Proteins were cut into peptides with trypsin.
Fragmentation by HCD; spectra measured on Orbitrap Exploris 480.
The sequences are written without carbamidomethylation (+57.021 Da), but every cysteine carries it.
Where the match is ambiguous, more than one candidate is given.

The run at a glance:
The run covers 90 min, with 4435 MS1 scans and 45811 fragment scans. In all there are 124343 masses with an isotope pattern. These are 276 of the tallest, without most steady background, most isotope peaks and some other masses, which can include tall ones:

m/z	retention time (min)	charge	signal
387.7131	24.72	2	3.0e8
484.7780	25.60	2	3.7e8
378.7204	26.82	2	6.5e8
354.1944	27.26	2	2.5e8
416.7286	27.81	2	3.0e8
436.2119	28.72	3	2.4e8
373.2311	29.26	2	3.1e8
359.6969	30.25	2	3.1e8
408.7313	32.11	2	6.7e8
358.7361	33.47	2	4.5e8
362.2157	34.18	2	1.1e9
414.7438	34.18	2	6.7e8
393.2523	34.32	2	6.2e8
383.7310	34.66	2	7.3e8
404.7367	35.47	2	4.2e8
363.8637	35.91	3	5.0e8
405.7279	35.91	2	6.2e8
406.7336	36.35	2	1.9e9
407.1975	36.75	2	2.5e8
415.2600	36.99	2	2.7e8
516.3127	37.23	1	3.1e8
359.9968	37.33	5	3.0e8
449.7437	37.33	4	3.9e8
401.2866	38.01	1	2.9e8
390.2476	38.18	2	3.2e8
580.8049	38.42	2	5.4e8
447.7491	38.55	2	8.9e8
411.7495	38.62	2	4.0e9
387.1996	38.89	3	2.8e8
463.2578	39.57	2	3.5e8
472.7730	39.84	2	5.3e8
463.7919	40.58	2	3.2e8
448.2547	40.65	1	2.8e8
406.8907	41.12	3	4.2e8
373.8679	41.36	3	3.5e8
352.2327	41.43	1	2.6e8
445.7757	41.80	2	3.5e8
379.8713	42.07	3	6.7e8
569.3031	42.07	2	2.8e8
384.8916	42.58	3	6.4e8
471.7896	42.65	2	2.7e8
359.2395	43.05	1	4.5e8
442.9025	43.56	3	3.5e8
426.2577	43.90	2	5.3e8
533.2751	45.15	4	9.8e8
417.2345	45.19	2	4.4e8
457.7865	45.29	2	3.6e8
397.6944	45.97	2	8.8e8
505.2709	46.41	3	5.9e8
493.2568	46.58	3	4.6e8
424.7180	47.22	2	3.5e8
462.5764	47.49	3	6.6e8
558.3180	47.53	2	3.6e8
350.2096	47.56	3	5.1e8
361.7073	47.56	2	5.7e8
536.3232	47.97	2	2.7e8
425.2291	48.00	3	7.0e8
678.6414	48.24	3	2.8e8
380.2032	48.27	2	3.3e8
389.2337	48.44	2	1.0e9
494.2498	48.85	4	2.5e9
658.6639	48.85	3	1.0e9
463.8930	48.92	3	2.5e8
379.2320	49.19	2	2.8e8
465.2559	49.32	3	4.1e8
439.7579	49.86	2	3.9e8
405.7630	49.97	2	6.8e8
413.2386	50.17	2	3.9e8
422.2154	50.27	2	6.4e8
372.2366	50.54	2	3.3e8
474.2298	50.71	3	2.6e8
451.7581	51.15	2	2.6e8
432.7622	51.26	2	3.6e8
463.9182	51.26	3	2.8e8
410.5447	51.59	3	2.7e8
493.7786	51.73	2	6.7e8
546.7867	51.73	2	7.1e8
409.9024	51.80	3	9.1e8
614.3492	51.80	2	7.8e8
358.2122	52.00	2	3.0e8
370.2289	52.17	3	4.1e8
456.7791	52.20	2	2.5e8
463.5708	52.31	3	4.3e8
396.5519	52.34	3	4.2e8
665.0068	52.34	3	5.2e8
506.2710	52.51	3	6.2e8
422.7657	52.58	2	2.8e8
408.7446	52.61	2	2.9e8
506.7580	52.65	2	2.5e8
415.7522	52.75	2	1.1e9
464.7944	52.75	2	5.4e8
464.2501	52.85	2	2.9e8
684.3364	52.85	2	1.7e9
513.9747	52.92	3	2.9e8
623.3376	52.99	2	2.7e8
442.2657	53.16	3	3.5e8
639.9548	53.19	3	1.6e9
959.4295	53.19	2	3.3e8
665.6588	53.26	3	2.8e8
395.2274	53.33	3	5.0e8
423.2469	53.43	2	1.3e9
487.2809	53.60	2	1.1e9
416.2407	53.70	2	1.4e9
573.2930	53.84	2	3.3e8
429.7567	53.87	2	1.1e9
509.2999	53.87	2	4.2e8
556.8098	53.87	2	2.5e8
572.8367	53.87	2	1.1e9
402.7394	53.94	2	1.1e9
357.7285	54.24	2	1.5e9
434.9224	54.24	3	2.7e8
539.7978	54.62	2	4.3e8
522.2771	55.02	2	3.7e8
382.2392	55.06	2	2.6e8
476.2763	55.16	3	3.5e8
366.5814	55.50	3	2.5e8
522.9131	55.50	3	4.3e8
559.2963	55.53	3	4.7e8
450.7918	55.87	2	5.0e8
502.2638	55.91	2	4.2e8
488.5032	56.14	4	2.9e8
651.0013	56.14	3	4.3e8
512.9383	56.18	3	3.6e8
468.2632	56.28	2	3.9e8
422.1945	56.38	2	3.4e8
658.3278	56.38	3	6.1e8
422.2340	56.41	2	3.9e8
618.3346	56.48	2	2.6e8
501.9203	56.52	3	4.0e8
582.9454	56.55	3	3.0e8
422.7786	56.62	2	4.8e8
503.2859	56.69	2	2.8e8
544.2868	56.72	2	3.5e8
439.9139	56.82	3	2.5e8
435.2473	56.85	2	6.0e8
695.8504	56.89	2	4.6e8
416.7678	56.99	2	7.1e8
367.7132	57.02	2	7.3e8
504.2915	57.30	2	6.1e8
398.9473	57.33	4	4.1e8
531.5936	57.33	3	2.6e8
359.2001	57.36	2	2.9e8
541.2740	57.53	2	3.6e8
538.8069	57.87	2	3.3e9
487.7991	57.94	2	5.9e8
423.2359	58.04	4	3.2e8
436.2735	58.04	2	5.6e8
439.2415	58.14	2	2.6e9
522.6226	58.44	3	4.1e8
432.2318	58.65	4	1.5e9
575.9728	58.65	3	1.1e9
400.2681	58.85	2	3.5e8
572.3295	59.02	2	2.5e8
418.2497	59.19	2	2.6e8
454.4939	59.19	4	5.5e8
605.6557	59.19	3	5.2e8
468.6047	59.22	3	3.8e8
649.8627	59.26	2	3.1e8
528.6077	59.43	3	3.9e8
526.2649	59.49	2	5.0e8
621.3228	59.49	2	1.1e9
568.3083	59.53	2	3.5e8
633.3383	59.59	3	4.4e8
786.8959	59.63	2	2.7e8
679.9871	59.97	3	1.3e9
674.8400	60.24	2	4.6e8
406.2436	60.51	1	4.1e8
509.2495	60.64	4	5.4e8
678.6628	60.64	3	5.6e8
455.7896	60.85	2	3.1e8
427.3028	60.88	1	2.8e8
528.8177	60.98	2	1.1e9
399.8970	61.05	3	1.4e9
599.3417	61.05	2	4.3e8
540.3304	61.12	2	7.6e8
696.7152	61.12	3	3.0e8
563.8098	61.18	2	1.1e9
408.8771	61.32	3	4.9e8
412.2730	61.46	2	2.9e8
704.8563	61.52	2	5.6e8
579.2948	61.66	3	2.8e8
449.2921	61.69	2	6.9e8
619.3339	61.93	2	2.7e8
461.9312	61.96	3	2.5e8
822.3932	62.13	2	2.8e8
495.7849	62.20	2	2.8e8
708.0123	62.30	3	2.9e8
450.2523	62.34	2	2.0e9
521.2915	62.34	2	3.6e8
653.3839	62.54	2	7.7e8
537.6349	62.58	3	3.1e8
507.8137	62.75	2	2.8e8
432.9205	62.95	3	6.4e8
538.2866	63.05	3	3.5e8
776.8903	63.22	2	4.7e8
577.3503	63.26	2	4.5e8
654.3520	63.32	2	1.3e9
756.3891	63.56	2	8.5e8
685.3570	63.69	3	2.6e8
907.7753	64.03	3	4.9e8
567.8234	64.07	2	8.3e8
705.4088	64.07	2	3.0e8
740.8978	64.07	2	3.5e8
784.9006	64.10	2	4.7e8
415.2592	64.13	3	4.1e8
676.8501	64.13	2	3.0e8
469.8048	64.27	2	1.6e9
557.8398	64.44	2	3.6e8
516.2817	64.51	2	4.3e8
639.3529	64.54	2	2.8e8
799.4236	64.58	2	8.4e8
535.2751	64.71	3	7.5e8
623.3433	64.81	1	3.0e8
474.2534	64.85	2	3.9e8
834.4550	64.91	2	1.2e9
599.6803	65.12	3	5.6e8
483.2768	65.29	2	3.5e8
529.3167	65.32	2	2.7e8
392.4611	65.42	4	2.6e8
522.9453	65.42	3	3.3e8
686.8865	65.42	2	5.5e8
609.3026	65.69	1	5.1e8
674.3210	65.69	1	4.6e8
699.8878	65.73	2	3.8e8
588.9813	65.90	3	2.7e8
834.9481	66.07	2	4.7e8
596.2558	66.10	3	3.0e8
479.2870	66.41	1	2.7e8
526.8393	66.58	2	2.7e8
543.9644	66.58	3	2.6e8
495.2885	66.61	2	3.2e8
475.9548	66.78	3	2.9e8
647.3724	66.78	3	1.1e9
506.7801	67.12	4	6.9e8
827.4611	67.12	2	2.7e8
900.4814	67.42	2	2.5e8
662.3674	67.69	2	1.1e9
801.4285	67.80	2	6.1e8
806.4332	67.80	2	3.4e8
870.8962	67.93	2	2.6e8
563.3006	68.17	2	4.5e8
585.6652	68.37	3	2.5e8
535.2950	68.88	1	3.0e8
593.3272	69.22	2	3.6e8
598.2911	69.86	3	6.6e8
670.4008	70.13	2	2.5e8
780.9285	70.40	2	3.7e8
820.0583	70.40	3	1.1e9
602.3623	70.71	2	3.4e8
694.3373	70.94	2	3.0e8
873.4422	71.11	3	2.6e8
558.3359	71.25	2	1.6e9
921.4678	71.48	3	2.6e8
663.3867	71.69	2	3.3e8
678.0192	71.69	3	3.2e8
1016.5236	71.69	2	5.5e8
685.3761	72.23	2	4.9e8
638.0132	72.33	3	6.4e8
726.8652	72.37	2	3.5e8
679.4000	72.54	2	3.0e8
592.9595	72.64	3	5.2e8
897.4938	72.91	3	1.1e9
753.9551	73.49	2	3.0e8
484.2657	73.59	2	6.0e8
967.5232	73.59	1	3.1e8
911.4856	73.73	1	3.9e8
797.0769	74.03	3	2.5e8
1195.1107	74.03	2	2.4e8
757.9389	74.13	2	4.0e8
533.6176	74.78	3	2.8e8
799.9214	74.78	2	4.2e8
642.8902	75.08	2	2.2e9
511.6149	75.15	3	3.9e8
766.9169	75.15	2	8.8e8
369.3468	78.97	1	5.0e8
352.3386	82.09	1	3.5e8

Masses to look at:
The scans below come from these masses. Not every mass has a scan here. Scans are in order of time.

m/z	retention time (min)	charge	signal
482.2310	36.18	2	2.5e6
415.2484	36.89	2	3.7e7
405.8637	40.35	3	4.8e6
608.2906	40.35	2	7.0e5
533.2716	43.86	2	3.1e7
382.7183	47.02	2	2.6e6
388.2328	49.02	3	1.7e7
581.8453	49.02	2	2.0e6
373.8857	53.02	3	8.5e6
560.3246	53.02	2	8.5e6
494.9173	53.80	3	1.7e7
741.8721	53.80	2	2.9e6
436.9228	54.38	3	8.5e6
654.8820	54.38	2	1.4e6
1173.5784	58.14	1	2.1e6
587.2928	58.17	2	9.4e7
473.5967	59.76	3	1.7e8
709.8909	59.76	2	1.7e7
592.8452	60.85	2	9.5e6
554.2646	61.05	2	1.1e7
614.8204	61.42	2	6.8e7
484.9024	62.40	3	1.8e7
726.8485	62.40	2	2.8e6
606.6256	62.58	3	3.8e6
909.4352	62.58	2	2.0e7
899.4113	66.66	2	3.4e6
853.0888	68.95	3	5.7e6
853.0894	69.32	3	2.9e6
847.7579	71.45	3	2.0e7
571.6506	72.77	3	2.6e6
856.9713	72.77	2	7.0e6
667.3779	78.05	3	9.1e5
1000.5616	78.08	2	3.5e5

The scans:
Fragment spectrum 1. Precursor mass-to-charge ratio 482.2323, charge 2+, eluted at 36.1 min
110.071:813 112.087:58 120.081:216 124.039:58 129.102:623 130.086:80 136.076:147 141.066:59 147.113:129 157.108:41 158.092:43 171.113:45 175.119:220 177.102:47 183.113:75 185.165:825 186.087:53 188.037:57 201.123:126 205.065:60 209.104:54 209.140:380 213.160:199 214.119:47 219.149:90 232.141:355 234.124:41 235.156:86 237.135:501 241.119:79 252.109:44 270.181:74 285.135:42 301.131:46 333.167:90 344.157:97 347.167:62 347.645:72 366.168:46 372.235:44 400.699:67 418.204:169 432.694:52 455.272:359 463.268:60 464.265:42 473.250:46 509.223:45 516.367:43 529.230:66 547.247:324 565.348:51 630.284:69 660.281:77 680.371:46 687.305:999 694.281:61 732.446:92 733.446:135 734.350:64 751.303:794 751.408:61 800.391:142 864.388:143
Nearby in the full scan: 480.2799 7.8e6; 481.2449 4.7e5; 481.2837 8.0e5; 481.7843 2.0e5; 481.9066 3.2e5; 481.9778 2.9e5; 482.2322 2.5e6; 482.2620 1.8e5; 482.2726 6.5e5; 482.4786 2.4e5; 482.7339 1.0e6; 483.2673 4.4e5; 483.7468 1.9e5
Leading candidate: VLGM[Oxidation]EADGR
Posterior probability: 0.99
Annotation: R-NH3 immonium at 112.087, y1-H2O at 157.108, y1-NH3 at 158.092, y1 at 175.119, a2 at 185.165, b2 at 213.160, y2 at 232.141, b3 at 270.181, y3 at 347.167, y6 2+ at 347.645, y8-CH4SO 2+ at 400.699, y4 at 418.204, y8 2+ at 432.694, y5 at 547.247, y6-CH4SO at 630.284, y7-CH4SO at 687.305, y6 at 694.281, y7 at 751.303, y8-CH4SO at 800.391, y8 at 864.388

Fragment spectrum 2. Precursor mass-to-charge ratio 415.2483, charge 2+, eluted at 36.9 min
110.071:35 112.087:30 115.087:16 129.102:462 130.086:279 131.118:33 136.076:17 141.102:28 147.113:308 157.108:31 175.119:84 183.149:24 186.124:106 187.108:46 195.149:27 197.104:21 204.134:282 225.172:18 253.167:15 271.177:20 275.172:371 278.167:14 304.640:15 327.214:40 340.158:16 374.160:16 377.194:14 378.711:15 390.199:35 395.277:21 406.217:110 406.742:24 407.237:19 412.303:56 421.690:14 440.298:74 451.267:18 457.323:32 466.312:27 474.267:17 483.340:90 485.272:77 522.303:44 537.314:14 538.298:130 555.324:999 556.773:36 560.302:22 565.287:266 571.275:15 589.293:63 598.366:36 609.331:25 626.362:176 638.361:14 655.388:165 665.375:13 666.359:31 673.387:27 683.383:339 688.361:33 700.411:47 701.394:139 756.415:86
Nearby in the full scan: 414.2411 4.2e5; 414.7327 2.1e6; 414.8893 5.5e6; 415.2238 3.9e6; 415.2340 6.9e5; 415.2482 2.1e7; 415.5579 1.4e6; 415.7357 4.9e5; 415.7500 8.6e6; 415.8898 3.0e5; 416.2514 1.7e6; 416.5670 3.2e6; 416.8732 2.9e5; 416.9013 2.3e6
Leading candidate: RLGIDAGK
Posterior probability: 0.99
Annotation: R-NH3 immonium at 112.087, y1-H2O at 129.102, y1-NH3 at 130.086, y1 at 147.113, y2-H2O at 186.124, y2-NH3 at 187.108, y2 at 204.134, b2-NH3 at 253.167, y3 at 275.172, b5 2+ at 278.167, b3 at 327.214, y4 at 390.199, a4 at 412.303, b4 at 440.298, y5-H2O at 485.272, b5-H2O at 537.314, b5-NH3 at 538.298, b5 at 555.324, y6 at 560.302, a6 at 598.366, b6-NH3 at 609.331, b6 at 626.362, a7 at 655.388, b7-H2O at 665.375, b7-NH3 at 666.359, y7 at 673.387, b7 at 683.383

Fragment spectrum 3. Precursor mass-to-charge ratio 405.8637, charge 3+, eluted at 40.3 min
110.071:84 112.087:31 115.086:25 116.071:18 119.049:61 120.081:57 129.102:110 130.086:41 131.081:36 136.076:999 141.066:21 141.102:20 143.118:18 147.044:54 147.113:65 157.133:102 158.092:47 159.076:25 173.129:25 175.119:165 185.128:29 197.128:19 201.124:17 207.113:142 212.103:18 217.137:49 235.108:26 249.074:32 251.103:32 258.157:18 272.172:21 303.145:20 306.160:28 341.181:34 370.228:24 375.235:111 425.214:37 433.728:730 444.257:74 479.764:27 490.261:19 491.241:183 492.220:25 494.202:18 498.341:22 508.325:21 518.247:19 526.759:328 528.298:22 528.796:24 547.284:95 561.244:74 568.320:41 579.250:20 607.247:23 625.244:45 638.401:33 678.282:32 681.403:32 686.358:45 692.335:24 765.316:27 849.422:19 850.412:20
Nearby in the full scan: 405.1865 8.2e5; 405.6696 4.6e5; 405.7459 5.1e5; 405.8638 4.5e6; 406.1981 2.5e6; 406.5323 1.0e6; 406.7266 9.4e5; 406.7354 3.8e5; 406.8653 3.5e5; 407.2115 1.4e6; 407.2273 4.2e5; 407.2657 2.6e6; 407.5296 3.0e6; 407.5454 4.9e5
Leading candidate: YADYRGDSLR
Posterior probability: 0.99
Annotation: R-NH3 immonium at 112.087, Y immonium at 136.076, y1-NH3 at 158.092, internal-SL-CO at 173.129, y1 at 175.119, internal-SL at 201.124, a2 at 207.113, b2 at 235.108, y3 at 375.235, y7-NH3 2+ at 425.214, y7 2+ at 433.728, y4 at 490.261, y8 2+ at 491.241, internal-DYRG at 492.220, y9-NH3 2+ at 518.247, y9 2+ at 526.759, y5 at 547.284, y6-NH3 at 686.358, y7-NH3 at 849.422

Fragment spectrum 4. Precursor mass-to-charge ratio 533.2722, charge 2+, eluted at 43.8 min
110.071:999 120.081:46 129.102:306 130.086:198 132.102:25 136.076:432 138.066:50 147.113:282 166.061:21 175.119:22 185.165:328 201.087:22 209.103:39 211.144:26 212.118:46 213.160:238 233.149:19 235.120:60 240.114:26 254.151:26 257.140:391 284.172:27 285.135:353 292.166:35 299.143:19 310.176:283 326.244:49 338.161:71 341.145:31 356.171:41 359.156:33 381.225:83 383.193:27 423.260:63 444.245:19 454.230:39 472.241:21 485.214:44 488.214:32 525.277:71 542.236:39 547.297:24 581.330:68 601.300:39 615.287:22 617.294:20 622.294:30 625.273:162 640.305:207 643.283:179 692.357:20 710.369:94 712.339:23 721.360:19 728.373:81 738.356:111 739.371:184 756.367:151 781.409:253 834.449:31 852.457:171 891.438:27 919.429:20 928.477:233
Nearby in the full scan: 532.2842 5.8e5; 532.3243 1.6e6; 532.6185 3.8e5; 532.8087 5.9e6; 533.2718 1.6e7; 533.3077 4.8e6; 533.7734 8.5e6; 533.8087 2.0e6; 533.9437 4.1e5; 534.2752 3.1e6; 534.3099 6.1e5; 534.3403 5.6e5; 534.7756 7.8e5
Leading candidate: HFAEGTLYK
Posterior probability: 0.99
Annotation: H immonium at 110.071, F immonium at 120.081, y1-H2O at 129.102, y1-NH3 at 130.086, Y immonium at 136.076, y1 at 147.113, internal-AE at 201.087, a2 at 257.140, b2 at 285.135, y2-H2O at 292.166, y2 at 310.176, b3-H2O at 338.161, b3 at 356.171, internal-AEGT at 359.156, y3 at 423.260, b4 at 485.214, b5 at 542.236, y5 at 581.330, a6 at 615.287, b6-H2O at 625.273, b6 at 643.283, y6-H2O at 692.357, y6 at 710.369, a7 at 728.373, b7-H2O at 738.356, b7 at 756.367, y7 at 781.409, a8 at 891.438, b8 at 919.429, y8 at 928.477

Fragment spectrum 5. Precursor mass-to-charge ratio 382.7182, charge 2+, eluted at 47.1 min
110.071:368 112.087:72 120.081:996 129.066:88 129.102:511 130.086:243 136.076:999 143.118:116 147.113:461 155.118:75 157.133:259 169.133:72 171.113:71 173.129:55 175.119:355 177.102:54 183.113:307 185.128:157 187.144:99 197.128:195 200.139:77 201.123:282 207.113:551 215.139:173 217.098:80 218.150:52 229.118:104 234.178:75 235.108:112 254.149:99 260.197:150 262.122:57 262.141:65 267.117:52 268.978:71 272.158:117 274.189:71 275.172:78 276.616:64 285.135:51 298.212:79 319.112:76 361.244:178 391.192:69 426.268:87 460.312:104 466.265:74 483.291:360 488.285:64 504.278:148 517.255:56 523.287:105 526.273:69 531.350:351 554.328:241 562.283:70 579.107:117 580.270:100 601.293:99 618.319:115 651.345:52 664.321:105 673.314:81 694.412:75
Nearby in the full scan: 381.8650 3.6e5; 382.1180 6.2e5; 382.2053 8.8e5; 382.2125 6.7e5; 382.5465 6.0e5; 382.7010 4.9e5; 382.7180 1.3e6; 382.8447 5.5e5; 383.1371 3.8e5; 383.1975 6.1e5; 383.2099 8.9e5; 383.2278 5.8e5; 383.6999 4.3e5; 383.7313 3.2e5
Leading candidate: no reliable match

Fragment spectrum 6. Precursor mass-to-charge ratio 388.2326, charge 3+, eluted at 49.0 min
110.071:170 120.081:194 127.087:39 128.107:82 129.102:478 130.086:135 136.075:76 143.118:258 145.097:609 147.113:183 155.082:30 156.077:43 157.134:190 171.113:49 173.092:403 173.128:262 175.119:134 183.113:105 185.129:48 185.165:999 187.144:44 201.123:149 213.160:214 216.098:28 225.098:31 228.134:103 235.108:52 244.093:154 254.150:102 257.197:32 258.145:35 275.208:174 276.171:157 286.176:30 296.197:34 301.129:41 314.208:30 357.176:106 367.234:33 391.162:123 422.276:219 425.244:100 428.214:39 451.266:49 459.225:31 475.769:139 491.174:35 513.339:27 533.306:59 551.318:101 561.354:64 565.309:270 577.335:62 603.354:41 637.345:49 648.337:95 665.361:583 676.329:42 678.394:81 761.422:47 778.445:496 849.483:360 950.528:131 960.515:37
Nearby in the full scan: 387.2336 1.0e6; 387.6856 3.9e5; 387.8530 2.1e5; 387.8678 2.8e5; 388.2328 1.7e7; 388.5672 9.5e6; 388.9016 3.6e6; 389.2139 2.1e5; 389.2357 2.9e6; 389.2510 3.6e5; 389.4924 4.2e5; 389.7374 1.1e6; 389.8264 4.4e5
Leading candidate: IVTAINEFKK
Posterior probability: 0.99
Annotation: F immonium at 120.081, y1-H2O at 129.102, y1-NH3 at 130.086, internal-TA-CO at 145.097, y1 at 147.113, internal-TA-H2O at 155.082, internal-AI-CO at 157.134, internal-TA at 173.092, internal-VT-CO at 173.128, internal-VT-H2O at 183.113, internal-AI at 185.129, a2 at 185.165, internal-VT at 201.123, b2 at 213.160, internal-NE-CO at 216.098, internal-IN at 228.134, internal-NE at 244.093, y2-H2O at 257.197, y2 at 275.208, internal-FK at 276.171, internal-TAI at 286.176, b3-H2O at 296.197, b3 at 314.208, internal-INE at 357.176, b4-H2O at 367.234, internal-NEF at 391.162, y3 at 422.276, y7 2+ at 425.244, internal-AINE at 428.214, y8 2+ at 475.769, y4-H2O at 533.306, y4 at 551.318, y5-NH3 at 648.337, y5 at 665.361, y6-NH3 at 761.422, y6 at 778.445, y7 at 849.483, y8 at 950.528

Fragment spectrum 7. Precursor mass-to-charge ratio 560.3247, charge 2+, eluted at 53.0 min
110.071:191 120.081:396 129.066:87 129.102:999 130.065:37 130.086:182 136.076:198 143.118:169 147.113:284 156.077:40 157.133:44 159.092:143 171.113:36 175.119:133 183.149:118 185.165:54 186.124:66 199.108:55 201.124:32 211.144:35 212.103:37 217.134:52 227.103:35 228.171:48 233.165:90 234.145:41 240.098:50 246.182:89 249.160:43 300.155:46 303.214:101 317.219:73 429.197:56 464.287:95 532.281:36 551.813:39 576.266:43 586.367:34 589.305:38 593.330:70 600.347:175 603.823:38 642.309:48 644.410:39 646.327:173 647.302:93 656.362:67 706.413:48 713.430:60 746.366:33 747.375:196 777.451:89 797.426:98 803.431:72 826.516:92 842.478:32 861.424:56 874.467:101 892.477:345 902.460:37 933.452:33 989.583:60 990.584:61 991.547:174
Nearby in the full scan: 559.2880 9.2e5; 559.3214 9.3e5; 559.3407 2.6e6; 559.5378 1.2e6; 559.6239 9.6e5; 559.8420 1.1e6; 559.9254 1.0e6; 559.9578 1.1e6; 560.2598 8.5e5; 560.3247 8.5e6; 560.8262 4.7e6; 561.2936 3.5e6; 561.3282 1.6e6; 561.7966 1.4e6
Leading candidate: KVDAIEFAVK
Posterior probability: 0.99
Annotation: F immonium at 120.081, y1-H2O at 129.102, y1-NH3 at 130.086, y1 at 147.113, b2-NH3 at 211.144, b2 at 228.171, y2 at 246.182, internal-DAI at 300.155, y3 at 317.219, internal-DAIE at 429.197, y4 at 464.287, p-NH3 2+ at 551.813, y5 at 593.330, b6 at 656.362, y6 at 706.413, y7 at 777.451, b7 at 803.431, b8 at 874.467, y8 at 892.477, y9 at 991.547

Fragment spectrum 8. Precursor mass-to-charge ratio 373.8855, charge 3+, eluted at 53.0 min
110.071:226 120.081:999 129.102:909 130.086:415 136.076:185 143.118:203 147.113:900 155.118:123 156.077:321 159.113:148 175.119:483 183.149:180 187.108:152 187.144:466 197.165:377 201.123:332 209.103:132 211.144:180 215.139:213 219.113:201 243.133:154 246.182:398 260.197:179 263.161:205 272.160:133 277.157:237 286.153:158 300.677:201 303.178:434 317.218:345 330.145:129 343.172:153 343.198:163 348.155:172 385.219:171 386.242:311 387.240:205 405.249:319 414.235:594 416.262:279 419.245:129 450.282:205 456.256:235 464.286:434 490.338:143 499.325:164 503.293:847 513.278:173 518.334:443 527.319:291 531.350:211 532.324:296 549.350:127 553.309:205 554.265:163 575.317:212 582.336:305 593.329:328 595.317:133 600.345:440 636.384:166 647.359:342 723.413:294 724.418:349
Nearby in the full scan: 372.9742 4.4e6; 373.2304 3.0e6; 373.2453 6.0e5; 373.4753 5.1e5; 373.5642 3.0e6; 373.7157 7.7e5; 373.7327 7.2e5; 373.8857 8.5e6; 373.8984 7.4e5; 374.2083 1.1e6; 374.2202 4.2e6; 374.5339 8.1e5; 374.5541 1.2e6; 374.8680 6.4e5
Same neutral mass as scan 7, in a different charge state and at about the same time. Recurring here: scan 7's y1, y2, y3, y4 and y5.
Leading candidate: KVDAIEFAVK
Posterior probability: 0.99
Annotation: F immonium at 120.081, y1-H2O at 129.102, y1-NH3 at 130.086, y1 at 147.113, y3 2+ at 159.113, b2-NH3 at 211.144, y2 at 246.182, y3 at 317.218, internal-EFA-H2O at 330.145, b3 at 343.198, internal-EFA at 348.155, a4 at 386.242, b4 at 414.235, y4 at 464.286, a5 at 499.325, b5 at 527.319, y5-H2O at 575.317, y5 at 593.329

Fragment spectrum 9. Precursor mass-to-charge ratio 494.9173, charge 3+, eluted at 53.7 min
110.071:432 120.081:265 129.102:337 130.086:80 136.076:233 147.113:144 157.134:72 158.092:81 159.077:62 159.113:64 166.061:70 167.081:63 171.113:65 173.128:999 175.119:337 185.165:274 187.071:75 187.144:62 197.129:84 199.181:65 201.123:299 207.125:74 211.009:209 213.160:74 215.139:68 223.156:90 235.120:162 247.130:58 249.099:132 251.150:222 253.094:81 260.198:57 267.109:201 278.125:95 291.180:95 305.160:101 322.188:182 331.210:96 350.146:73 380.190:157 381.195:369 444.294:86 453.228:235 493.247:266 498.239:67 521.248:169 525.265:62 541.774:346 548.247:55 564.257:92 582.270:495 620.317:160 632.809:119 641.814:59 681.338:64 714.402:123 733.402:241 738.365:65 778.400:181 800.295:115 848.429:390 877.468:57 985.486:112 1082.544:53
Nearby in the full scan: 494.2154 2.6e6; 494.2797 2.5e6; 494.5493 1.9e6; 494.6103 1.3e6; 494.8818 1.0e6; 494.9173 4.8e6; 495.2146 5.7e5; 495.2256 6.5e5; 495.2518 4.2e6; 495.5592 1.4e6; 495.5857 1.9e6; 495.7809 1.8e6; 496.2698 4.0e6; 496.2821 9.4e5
Leading candidate: SLEAPHDLVSQMR
Posterior probability: 0.99
Annotation: H immonium at 110.071, y1-NH3 at 158.092, a2 at 173.128, y1 at 175.119, b2 at 201.123, internal-PHD at 350.146, y8 2+ at 493.247, y4 at 521.248, b10 2+ at 525.265, y9 2+ at 541.774, y5 at 620.317, y11-H2O 2+ at 632.809, y11 2+ at 641.814, y6 at 733.402, y7 at 848.429, y8 at 985.486, y9 at 1082.544

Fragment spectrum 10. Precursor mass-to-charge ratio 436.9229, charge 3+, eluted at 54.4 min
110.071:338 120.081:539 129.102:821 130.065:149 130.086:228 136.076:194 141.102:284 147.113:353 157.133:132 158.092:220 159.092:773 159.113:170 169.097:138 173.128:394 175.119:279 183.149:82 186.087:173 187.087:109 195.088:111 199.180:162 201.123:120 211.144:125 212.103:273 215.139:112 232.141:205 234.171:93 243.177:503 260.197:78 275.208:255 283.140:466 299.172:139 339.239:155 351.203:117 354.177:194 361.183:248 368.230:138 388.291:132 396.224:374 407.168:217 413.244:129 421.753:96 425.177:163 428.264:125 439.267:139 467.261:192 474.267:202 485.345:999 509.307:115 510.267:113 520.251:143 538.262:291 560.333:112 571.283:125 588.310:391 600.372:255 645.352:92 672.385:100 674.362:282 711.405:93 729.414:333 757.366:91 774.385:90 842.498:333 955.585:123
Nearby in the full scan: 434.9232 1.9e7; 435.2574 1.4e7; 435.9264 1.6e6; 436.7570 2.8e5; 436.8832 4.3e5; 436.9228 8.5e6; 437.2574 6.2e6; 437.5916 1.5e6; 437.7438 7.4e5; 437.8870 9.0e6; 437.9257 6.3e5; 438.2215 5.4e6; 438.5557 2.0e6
Leading candidate: APNALLEDPLKK
Posterior probability: 0.99
Annotation: y1-H2O at 129.102, y1-NH3 at 130.086, a2 at 141.102, y1 at 147.113, b2 at 169.097, y4 2+ at 243.177, y2 at 275.208, b3 at 283.140, internal-NAL at 299.172, internal-PLK at 339.239, b4 at 354.177, y3 at 388.291, internal-PNAL at 396.224, y7-NH3 2+ at 413.244, y7 2+ at 421.753, a5 at 439.267, b5 at 467.261, y4 at 485.345, internal-PNALL at 509.307, y5 at 600.372, y6-H2O at 711.405, y6 at 729.414, y7 at 842.498, y8 at 955.585
Probable second peptide in the scan: HGETLWNIEGR [z=3] - y1 at 175.119, b2 at 195.088, y2 at 232.141, y3 at 361.183, b4 at 425.177, y4 at 474.267, b5 at 538.262, y5 at 588.310, y6 at 774.385

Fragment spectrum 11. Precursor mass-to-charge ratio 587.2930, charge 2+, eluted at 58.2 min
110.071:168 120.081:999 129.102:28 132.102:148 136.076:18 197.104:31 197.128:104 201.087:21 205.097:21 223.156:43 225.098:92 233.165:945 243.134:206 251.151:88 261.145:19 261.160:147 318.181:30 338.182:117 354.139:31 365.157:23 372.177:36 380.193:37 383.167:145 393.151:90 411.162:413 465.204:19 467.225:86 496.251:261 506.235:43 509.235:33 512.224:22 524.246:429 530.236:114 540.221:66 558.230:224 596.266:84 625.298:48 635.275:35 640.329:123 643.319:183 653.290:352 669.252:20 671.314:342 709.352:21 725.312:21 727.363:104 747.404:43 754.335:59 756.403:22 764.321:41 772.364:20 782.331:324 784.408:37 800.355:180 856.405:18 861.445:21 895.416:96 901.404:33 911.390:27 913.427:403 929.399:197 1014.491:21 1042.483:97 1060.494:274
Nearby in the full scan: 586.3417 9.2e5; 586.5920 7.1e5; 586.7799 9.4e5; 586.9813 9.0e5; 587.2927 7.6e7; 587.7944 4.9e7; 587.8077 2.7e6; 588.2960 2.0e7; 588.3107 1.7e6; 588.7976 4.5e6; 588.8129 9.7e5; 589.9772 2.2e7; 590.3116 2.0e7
Leading candidate: IFGESHIEEI
Posterior probability: 0.99
Annotation: H immonium at 110.071, F immonium at 120.081, y1 at 132.102, internal-SH-CO at 197.104, internal-FG at 205.097, internal-HI-CO at 223.156, internal-SH at 225.098, a2 at 233.165, y2-H2O at 243.134, internal-HI at 251.151, y2 at 261.145, b2 at 261.160, b3 at 318.181, internal-SHI at 338.182, internal-ESH at 354.139, y3-H2O at 372.177, internal-HIE at 380.193, internal-GESH at 411.162, internal-ESHI at 467.225, internal-HIEE at 509.235, y5 at 640.329, a6 at 643.319, b6 at 671.314, y6-H2O at 709.352, y6 at 727.363, y7 at 856.405, a9 at 1014.491, b9 at 1042.483, y9 at 1060.494

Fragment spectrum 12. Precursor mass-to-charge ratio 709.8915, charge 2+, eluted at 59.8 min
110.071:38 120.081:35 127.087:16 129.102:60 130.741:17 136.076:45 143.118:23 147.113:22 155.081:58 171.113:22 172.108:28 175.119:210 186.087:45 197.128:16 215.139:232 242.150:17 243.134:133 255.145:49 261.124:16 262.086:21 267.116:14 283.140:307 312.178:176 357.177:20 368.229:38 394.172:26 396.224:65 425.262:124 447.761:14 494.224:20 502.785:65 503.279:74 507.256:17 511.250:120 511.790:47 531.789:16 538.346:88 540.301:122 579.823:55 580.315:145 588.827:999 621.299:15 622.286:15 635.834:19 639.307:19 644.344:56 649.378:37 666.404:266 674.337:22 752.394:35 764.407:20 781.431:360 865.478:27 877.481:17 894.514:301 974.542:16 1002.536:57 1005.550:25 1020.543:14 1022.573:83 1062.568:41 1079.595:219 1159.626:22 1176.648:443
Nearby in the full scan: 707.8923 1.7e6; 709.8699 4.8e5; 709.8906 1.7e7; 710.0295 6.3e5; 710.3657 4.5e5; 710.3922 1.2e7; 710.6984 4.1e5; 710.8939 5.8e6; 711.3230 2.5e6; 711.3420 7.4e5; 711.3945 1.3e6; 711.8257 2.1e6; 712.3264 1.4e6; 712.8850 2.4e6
Leading candidate: IEPGQLDQLLHR
Posterior probability: 0.99
Annotation: H immonium at 110.071, internal-PG-CO at 127.087, internal-PG at 155.081, y1 at 175.119, internal-GQ at 186.087, a2 at 215.139, internal-QL at 242.150, b2 at 243.134, internal-PGQ at 283.140, y2 at 312.178, internal-QLD at 357.177, internal-PGQL at 396.224, y3 at 425.262, y7 2+ at 447.761, y8-H2O 2+ at 502.785, y8-NH3 2+ at 503.279, b5-H2O at 507.256, internal-PGQLD at 511.250, y8 2+ at 511.790, y9-NH3 2+ at 531.789, y4 at 538.346, y9 2+ at 540.301, y10-H2O 2+ at 579.823, y10-NH3 2+ at 580.315, y10 2+ at 588.827, internal-PGQLDQ at 639.307, y11-H2O 2+ at 644.344, y5-NH3 at 649.378, y5 at 666.404, y6-NH3 at 764.407, y6 at 781.431, y7-NH3 at 877.481, y7 at 894.514, y8-NH3 at 1005.550, y8 at 1022.573, y9-NH3 at 1062.568, y9 at 1079.595, y10-NH3 at 1159.626, y10 at 1176.648

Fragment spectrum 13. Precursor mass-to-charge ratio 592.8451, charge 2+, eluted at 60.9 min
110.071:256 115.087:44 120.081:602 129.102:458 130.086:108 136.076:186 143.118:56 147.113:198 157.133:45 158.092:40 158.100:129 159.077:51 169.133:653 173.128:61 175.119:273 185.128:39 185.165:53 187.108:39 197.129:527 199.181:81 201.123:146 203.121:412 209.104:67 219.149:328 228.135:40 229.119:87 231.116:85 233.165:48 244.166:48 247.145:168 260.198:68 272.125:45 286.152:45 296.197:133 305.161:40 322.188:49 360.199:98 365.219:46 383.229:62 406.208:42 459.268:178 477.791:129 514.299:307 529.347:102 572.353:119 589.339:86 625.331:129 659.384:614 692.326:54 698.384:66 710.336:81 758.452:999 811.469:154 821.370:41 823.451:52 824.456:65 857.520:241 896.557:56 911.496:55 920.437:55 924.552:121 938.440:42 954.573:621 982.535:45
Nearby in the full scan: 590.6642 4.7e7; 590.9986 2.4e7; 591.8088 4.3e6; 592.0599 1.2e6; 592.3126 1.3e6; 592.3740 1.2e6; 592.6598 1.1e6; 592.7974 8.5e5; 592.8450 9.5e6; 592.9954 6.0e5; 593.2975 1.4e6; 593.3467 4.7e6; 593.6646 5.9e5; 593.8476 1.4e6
Leading candidate: MVPVVSIVGQR
Posterior probability: 0.99
Annotation: y1-NH3 at 158.092, y1 at 175.119, a2 at 203.121, b2 at 231.116, y2-NH3 at 286.152, internal-VPV at 296.197, y3 at 360.199, internal-PVVS at 383.229, y4 at 459.268, y9 2+ at 477.791, y5 at 572.353, y6 at 659.384, y7 at 758.452, y8 at 857.520, y9 at 954.573

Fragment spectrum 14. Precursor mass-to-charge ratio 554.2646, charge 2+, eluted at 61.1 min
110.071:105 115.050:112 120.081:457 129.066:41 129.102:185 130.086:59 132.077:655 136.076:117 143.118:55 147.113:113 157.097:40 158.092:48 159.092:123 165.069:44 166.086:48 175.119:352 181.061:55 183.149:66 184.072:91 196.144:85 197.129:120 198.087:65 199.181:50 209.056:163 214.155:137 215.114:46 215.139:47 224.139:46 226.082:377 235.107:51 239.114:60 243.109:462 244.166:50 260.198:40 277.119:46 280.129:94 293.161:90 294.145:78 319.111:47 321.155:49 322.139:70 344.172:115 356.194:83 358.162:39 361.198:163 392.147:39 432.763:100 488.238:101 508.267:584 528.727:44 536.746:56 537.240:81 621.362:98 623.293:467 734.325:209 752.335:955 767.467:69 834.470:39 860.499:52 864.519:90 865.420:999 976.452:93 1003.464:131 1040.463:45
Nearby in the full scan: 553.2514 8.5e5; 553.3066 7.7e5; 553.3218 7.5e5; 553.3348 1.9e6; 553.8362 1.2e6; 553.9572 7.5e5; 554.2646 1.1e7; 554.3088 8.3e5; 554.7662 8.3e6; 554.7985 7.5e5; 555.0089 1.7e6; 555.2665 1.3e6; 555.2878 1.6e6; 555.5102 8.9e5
Leading candidate: NQLEDFWR
Posterior probability: 0.99
Annotation: F immonium at 120.081, y1-NH3 at 158.092, W immonium at 159.092, y1 at 175.119, a2 at 215.114, b2-NH3 at 226.082, b2 at 243.109, y2-NH3 at 344.172, b3 at 356.194, internal-LED at 358.162, y2 at 361.198, internal-EDF at 392.147, y7-H2O 2+ at 488.238, y3 at 508.267, y4 at 623.293, y5-H2O at 734.325, y5 at 752.335, y6 at 865.420, y7-NH3 at 976.452

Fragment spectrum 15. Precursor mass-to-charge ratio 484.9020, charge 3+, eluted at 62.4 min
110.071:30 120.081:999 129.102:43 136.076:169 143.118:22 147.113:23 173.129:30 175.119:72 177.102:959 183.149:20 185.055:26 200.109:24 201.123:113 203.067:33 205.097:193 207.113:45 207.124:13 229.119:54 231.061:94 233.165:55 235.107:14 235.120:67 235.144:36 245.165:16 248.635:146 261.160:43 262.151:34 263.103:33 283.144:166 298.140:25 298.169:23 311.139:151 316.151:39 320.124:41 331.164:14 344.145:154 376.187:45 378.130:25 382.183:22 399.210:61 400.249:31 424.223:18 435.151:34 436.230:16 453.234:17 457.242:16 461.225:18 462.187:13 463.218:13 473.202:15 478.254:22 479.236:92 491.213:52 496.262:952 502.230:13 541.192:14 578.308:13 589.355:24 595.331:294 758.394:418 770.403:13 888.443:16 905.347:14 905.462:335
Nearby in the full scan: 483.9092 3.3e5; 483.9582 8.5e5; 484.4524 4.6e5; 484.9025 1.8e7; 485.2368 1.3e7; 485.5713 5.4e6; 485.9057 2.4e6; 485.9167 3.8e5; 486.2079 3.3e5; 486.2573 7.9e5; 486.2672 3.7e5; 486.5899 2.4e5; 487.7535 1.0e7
Leading candidate: GFDDIFYVPHSR
Posterior probability: 0.99
Annotation: H immonium at 110.071, F immonium at 120.081, Y immonium at 136.076, y1 at 175.119, a2 at 177.102, y3 2+ at 200.109, internal-DI-CO at 201.123, internal-DD-CO at 203.067, b2 at 205.097, internal-PH-CO at 207.124, internal-DI at 229.119, internal-DD at 231.061, internal-IF-CO at 233.165, internal-FD-CO at 235.107, internal-PH at 235.120, y4 2+ at 248.635, internal-IF at 261.160, y2 at 262.151, internal-FD at 263.103, internal-FY-CO at 283.144, y5 2+ at 298.169, internal-FY at 311.139, b3 at 320.124, internal-DDI at 344.145, internal-DIF at 376.187, internal-FDD at 378.130, y3-NH3 at 382.183, y3 at 399.210, internal-IFY at 424.223, b4 at 435.151, y7 2+ at 453.234, y4-H2O at 478.254, internal-FDDI at 491.213, y4 at 496.262, y5-NH3 at 578.308, y5 at 595.331, y6 at 758.394, y7-NH3 at 888.443, y7 at 905.462

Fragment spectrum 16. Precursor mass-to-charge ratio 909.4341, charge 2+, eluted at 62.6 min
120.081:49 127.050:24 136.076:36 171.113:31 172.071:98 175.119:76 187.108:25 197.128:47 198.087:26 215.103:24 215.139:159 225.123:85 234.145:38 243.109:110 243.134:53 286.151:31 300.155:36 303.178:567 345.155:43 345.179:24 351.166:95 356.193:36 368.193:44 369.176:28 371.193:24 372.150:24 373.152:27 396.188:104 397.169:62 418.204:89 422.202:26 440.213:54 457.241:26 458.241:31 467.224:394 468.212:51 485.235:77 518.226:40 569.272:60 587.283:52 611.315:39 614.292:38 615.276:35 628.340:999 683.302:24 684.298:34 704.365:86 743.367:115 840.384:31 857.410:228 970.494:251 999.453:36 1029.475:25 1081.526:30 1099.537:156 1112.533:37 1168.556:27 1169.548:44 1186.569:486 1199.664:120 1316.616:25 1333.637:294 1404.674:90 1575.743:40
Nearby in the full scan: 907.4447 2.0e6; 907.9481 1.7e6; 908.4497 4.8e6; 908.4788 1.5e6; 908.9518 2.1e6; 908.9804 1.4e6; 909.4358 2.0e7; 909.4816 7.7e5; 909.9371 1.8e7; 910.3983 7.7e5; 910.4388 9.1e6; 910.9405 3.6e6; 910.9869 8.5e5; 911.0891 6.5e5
Leading candidate: ELGNAFSELNDPIDQR
Posterior probability: 0.99
Annotation: F immonium at 120.081, internal-LG at 171.113, internal-GN at 172.071, y1 at 175.119, a2 at 215.139, b2-H2O at 225.123, internal-GNA at 243.109, b2 at 243.134, y2-NH3 at 286.151, b3 at 300.155, y2 at 303.178, internal-LGNA at 356.193, b4-H2O at 396.188, b4-NH3 at 397.169, y3 at 418.204, internal-LNDP at 440.213, a5 at 457.241, b5-H2O at 467.224, b5-NH3 at 468.212, b5 at 485.235, y5-NH3 at 611.315, b6-H2O at 614.292, b6-NH3 at 615.276, y5 at 628.340, y6 at 743.367, y7-NH3 at 840.384, y7 at 857.410, y8 at 970.494, y9-H2O at 1081.526, y9 at 1099.537, y10-H2O at 1168.556, y10-NH3 at 1169.548, y10 at 1186.569, y11-NH3 at 1316.616, y11 at 1333.637, y12 at 1404.674, y14 at 1575.743

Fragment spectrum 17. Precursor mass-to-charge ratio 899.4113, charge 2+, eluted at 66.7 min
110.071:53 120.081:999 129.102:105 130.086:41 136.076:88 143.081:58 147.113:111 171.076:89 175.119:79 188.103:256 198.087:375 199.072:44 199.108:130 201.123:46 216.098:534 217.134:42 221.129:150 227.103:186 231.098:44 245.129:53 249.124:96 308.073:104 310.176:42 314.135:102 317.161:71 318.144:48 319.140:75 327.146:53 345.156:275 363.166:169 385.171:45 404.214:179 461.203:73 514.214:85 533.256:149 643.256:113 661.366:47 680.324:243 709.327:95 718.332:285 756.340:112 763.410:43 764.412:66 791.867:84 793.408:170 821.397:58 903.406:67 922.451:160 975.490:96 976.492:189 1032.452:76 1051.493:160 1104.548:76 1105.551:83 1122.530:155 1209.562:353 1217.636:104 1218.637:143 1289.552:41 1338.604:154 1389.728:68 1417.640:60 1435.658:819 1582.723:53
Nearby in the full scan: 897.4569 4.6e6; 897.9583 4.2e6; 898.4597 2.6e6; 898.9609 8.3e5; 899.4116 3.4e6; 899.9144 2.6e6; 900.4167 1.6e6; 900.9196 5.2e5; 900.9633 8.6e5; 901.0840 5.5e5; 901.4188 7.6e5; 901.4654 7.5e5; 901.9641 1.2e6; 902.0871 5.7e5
Leading candidate: NTFPESAEELFEGAEK
Posterior probability: 0.99
Annotation: F immonium at 120.081, y1-H2O at 129.102, y1-NH3 at 130.086, y1 at 147.113, a2 at 188.103, b2-H2O at 198.087, b2-NH3 at 199.072, internal-PE-CO at 199.108, b2 at 216.098, internal-FP-CO at 217.134, internal-TF-CO at 221.129, internal-PE at 227.103, internal-FP at 245.129, internal-TF at 249.124, internal-PES at 314.135, b3-H2O at 345.156, b3 at 363.166, internal-PESA at 385.171, y4 at 404.214, internal-FPES at 461.203, internal-PESAE at 514.214, y5 at 533.256, internal-PESAEE at 643.256, y6 at 680.324, y13-H2O 2+ at 709.327, y13 2+ at 718.332, y14 2+ at 791.867, y7 at 793.408, y8 at 922.451, y9 at 1051.493, y10 at 1122.530, y11 at 1209.562, y12 at 1338.604, y13-H2O at 1417.640, y13 at 1435.658, y14 at 1582.723

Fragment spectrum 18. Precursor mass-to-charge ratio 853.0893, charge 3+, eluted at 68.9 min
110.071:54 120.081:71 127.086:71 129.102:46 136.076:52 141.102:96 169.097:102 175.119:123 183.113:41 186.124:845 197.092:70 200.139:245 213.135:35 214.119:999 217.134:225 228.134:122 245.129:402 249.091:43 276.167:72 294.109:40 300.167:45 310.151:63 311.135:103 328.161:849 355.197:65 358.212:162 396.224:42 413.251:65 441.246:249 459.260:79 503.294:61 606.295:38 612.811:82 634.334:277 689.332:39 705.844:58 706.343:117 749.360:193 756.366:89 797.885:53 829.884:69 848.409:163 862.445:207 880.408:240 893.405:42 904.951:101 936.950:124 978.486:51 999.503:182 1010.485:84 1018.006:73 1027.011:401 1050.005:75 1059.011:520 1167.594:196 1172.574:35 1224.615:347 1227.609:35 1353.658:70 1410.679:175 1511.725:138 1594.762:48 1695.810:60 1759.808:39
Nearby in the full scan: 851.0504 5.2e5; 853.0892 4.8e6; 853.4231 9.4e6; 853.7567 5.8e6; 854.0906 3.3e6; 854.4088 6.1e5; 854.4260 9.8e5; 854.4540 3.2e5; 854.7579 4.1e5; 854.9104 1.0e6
Leading candidate: NVNLPFITM[Oxidation]TGEGPAHLDMNITR
Posterior probability: 0.99
Annotation: H immonium at 110.071, F immonium at 120.081, internal-PA-CO at 141.102, internal-PA at 169.097, y1 at 175.119, a2 at 186.124, b2-NH3 at 197.092, internal-NL-CO at 200.139, b2 at 214.119, internal-PF-CO at 217.134, internal-NL at 228.134, internal-PF at 245.129, internal-TM[Oxidation] at 249.091, y2 at 276.167, a3 at 300.167, b3-H2O at 310.151, b3-NH3 at 311.135, b3 at 328.161, internal-LPF at 358.212, a4 at 413.251, b4 at 441.246, internal-PFIT at 459.260, y4 at 503.294, internal-PFITM[Oxidation] at 606.295, y11 2+ at 612.811, y5 at 634.334, y13 2+ at 705.844, y6 at 749.360, y14 2+ at 756.366, y15-CH4SO 2+ at 797.885, y15 2+ at 829.884, b16 2+ at 848.409, y7 at 862.445, y16 2+ at 880.408, b17 2+ at 904.951, y17 2+ at 936.950, y18-CH4SO 2+ at 978.486, y8 at 999.503, y18 2+ at 1010.485, y19-CH4SO 2+ at 1027.011, y19-H2O 2+ at 1050.005, y19 2+ at 1059.011, y10 at 1167.594, y21 2+ at 1172.574, y11 at 1224.615, y12 at 1353.658, y13 at 1410.679, y14 at 1511.725, y15-CH4SO at 1594.762, b16 at 1695.810, y16 at 1759.808

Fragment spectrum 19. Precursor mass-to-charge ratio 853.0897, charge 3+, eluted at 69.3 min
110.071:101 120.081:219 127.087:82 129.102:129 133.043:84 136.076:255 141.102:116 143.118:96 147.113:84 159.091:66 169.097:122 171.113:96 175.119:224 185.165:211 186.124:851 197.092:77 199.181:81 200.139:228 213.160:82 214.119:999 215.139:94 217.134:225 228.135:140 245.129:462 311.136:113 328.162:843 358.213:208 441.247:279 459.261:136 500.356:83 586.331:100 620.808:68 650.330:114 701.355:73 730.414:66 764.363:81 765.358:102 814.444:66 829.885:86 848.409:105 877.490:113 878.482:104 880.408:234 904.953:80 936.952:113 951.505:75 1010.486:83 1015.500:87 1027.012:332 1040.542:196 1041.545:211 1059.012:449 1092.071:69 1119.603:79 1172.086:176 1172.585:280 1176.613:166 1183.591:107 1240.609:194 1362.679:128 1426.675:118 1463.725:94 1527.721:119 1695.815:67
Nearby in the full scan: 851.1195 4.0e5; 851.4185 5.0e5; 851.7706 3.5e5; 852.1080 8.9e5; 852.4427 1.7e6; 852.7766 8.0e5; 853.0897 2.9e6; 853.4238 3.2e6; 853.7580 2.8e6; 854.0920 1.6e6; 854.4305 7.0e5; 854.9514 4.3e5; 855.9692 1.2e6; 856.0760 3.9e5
The same precursor as scan 18 and at about the same time. A modification may sit on another residue here, which would move the fragments between the two sites. The peaks in common include that scan's b4, y1, y15 2+, y16 2+, y17 2+, y18 2+, y19 2+ and y21 2+.
Leading candidate: NVNLPFITMTGEGPAHLDM[Oxidation]NITR
Posterior probability: 0.99
Annotation: H immonium at 110.071, F immonium at 120.081, internal-PA-CO at 141.102, internal-PA at 169.097, y1 at 175.119, a2 at 186.124, b2-NH3 at 197.092, internal-NL-CO at 200.139, b2 at 214.119, internal-IT at 215.139, internal-PF-CO at 217.134, internal-NL at 228.135, internal-PF at 245.129, b3-NH3 at 311.136, b3 at 328.162, internal-LPF at 358.213, b4 at 441.247, internal-PFIT at 459.261, y5-CH4SO at 586.331, y11 2+ at 620.808, y5 at 650.330, y6-CH4SO at 701.355, y14 2+ at 764.363, y6 at 765.358, y7-CH4SO at 814.444, y15 2+ at 829.885, y16-CH4SO 2+ at 848.409, y16 2+ at 880.408, y17-CH4SO 2+ at 904.953, y17 2+ at 936.952, y8-CH4SO at 951.505, y18 2+ at 1010.486, y8 at 1015.500, y19-CH4SO 2+ at 1027.012, y19 2+ at 1059.012, y21 2+ at 1172.585, y11-CH4SO at 1176.613, y10 at 1183.591, y11 at 1240.609, y13-CH4SO at 1362.679, y13 at 1426.675, y14-CH4SO at 1463.725, y14 at 1527.721, y16-CH4SO at 1695.815

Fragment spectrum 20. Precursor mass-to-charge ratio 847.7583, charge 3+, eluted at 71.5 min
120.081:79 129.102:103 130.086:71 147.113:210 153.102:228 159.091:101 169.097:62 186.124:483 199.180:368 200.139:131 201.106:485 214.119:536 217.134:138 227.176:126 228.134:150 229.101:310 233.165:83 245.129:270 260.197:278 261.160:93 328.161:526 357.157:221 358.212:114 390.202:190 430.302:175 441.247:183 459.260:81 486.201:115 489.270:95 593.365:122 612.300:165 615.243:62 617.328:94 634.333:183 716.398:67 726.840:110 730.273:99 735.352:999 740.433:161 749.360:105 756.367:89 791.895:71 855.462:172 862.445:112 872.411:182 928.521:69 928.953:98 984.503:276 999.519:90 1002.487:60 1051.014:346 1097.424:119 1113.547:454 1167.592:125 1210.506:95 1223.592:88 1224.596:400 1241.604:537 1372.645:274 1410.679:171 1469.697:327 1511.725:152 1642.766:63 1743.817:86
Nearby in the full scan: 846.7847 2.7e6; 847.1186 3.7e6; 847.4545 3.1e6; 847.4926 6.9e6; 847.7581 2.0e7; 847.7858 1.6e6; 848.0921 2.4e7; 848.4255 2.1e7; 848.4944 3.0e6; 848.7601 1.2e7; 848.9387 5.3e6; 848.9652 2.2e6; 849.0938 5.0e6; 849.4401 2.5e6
Relative to scan 18, this peptide measures about 15.99 Da lighter. Recurring here: that scan's b4, y5, y6, y7, y10, y13, y14 and y14 2+. Moved by the same mass, divided by the ion's charge: scan 18's y16 to 1743.817, y16 2+ to 872.411, y17 2+ to 928.953, y18 2+ to 1002.487, y19 2+ to 1051.014.
Leading candidate: NVNLPFITMTGEGPAHLDMNITR
Posterior probability: 0.99
Annotation: F immonium at 120.081, a2 at 186.124, b2 at 214.119, b3 at 328.161, internal-LPF at 358.212, b4 at 441.247, internal-PFIT at 459.260, y5 at 634.333, y6 at 749.360, y14 2+ at 756.367, y7 at 862.445, y16 2+ at 872.411, y17 2+ at 928.953, y18 2+ at 1002.487, y19 2+ at 1051.014, y10 at 1167.592, y13 at 1410.679, y14 at 1511.725, y15 at 1642.766, y16 at 1743.817

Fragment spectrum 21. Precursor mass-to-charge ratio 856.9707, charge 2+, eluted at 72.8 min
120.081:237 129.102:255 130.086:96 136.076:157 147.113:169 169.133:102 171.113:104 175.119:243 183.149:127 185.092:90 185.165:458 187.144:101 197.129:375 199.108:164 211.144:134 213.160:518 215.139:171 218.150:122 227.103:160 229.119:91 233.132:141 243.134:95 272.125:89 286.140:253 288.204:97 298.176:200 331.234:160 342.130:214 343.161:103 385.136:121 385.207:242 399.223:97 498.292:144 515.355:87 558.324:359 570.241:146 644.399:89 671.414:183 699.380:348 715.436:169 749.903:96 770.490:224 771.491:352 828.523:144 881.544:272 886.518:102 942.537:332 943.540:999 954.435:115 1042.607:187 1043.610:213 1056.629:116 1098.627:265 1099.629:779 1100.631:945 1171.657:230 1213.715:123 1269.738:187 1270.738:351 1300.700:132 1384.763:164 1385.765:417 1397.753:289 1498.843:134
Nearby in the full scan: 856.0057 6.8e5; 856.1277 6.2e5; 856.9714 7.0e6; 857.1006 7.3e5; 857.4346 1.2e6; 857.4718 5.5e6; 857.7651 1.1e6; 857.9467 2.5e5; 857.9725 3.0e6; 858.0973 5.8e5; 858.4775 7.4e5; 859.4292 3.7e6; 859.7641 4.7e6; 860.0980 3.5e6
Leading candidate: ITTPEDLDLAEAILAK
Posterior probability: 0.99
Annotation: y1-H2O at 129.102, y1-NH3 at 130.086, y1 at 147.113, a2 at 187.144, b2-H2O at 197.129, b2 at 215.139, y2 at 218.150, internal-AEA at 272.125, b3-H2O at 298.176, y3 at 331.234, internal-PED at 342.130, internal-LAEA at 385.207, y5 at 515.355, internal-PEDLD at 570.241, y6 at 644.399, y13 2+ at 699.380, y7 at 715.436, y14 2+ at 749.903, y8 at 828.523, y9 at 943.540, y10 at 1056.629, y11 at 1171.657, y12 at 1300.700, y13 at 1397.753

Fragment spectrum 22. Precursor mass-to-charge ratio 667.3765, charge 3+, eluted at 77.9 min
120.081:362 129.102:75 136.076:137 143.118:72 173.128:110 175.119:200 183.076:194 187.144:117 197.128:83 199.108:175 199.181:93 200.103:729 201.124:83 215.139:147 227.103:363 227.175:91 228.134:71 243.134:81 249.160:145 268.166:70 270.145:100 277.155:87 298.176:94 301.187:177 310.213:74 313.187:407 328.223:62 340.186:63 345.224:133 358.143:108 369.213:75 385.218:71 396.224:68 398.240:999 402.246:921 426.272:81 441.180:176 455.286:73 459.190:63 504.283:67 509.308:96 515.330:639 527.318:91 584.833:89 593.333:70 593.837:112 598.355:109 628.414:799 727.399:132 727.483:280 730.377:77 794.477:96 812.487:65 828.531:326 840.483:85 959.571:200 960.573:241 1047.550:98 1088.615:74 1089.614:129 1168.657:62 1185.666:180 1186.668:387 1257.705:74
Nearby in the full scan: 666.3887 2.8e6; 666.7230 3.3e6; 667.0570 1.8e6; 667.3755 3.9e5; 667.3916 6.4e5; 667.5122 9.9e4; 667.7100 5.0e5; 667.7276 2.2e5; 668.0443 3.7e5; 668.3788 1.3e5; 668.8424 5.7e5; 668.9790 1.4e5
Leading candidate: YILNPEIFGILESIPPGK
Posterior probability: 0.99
Annotation: F immonium at 120.081, y1-H2O at 129.102, Y immonium at 136.076, a2 at 249.160, b2 at 277.155, internal-SIP at 298.176, y3 at 301.187, internal-PEI at 340.186, y4 at 398.240, b4 at 504.283, y6 at 598.355, y7 at 727.399, b6 at 730.377, y8 at 840.483, b9 at 1047.550
Probable second peptide in the scan: AQLLTLTAPEMTVLLGGLR [z=3] - y1 at 175.119, b2 at 200.103, b3 at 313.187, y3 at 345.224, y4 at 402.246, b4 at 426.272, y5 at 515.330, b5 at 527.318, y6 at 628.414, y7 at 727.483, b8 at 812.487, y8 at 828.531, y9 at 959.571, y10 at 1088.615, y11 at 1185.666

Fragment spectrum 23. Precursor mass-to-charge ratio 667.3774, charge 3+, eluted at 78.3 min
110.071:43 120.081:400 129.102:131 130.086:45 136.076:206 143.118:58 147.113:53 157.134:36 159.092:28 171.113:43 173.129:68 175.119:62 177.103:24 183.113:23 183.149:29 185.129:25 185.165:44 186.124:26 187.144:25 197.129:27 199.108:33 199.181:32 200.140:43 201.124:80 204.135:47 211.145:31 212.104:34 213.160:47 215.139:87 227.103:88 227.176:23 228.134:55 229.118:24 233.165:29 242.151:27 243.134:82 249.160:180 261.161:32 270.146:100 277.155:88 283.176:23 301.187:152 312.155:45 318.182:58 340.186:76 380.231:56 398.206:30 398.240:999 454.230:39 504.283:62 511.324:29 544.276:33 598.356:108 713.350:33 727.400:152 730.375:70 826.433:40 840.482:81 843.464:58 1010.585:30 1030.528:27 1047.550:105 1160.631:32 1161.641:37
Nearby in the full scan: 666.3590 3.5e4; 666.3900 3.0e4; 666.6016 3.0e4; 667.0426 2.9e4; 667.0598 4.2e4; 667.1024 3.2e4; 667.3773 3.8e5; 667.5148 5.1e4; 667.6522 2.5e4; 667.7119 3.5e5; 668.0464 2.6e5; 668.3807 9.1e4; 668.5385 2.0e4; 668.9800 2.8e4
The same precursor as scan 22 and at about the same time. The peaks in common include that scan's b4, b6, b9, y3, y4, y6, y7 and y8.
Leading candidate: YILNPEIFGILESIPPGK
Posterior probability: 0.99
Annotation: F immonium at 120.081, y1-H2O at 129.102, y1-NH3 at 130.086, Y immonium at 136.076, internal-GI-CO at 143.118, y1 at 147.113, internal-GI at 171.113, internal-SI-CO at 173.129, internal-SI-H2O at 183.113, internal-IP-CO at 183.149, y2-H2O at 186.124, internal-PE-CO at 199.108, internal-IL-CO at 199.181, internal-LN-CO at 200.140, internal-SI at 201.124, y2 at 204.135, internal-IP at 211.145, internal-NP at 212.104, internal-EI-CO at 215.139, internal-PE at 227.103, internal-IL at 227.176, internal-LN at 228.134, internal-IF-CO at 233.165, internal-EI at 243.134, a2 at 249.160, internal-IF at 261.161, b2 at 277.155, y3-H2O at 283.176, y3 at 301.187, internal-IFG at 318.182, internal-PEI at 340.186, y4-H2O at 380.231, y4 at 398.240, internal-LNPE at 454.230, b4 at 504.283, y5 at 511.324, internal-PEIFG at 544.276, y6 at 598.356, b6-NH3 at 713.350, y7 at 727.400, b6 at 730.375, b7-NH3 at 826.433, y8 at 840.482, b7 at 843.464, y10 at 1010.585, b9-NH3 at 1030.528, b9 at 1047.550, b10 at 1160.631, b10 M+1 at 1161.641

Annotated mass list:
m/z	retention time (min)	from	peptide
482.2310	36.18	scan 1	VLGM[Oxidation]EADGR
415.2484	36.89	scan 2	RLGIDAGK
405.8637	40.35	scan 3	YADYRGDSLR
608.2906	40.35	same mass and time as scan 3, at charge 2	YADYRGDSLR
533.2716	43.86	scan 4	HFAEGTLYK
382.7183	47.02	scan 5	unassigned
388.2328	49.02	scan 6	IVTAINEFKK
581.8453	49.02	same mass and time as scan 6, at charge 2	IVTAINEFKK
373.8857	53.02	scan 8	KVDAIEFAVK
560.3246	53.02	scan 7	KVDAIEFAVK
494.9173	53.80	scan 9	SLEAPHDLVSQMR
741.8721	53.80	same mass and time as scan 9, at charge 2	SLEAPHDLVSQMR
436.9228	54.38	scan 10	APNALLEDPLKK
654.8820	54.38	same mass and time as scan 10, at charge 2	APNALLEDPLKK
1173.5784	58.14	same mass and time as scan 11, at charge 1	IFGESHIEEI
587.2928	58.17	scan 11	IFGESHIEEI
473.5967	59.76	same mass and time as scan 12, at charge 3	IEPGQLDQLLHR
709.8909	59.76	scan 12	IEPGQLDQLLHR
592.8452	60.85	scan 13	MVPVVSIVGQR
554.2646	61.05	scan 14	NQLEDFWR
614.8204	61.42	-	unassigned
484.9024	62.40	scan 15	GFDDIFYVPHSR
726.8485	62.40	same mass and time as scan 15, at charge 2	GFDDIFYVPHSR
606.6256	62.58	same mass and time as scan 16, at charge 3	ELGNAFSELNDPIDQR
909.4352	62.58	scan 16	ELGNAFSELNDPIDQR
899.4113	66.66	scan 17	NTFPESAEELFEGAEK
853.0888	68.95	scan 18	NVNLPFITM[Oxidation]TGEGPAHLDMNITR
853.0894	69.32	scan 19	NVNLPFITMTGEGPAHLDM[Oxidation]NITR
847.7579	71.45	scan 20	NVNLPFITMTGEGPAHLDMNITR
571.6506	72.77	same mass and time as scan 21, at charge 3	ITTPEDLDLAEAILAK
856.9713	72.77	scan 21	ITTPEDLDLAEAILAK
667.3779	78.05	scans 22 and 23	YILNPEIFGILESIPPGK
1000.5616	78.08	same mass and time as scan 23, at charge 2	YILNPEIFGILESIPPGK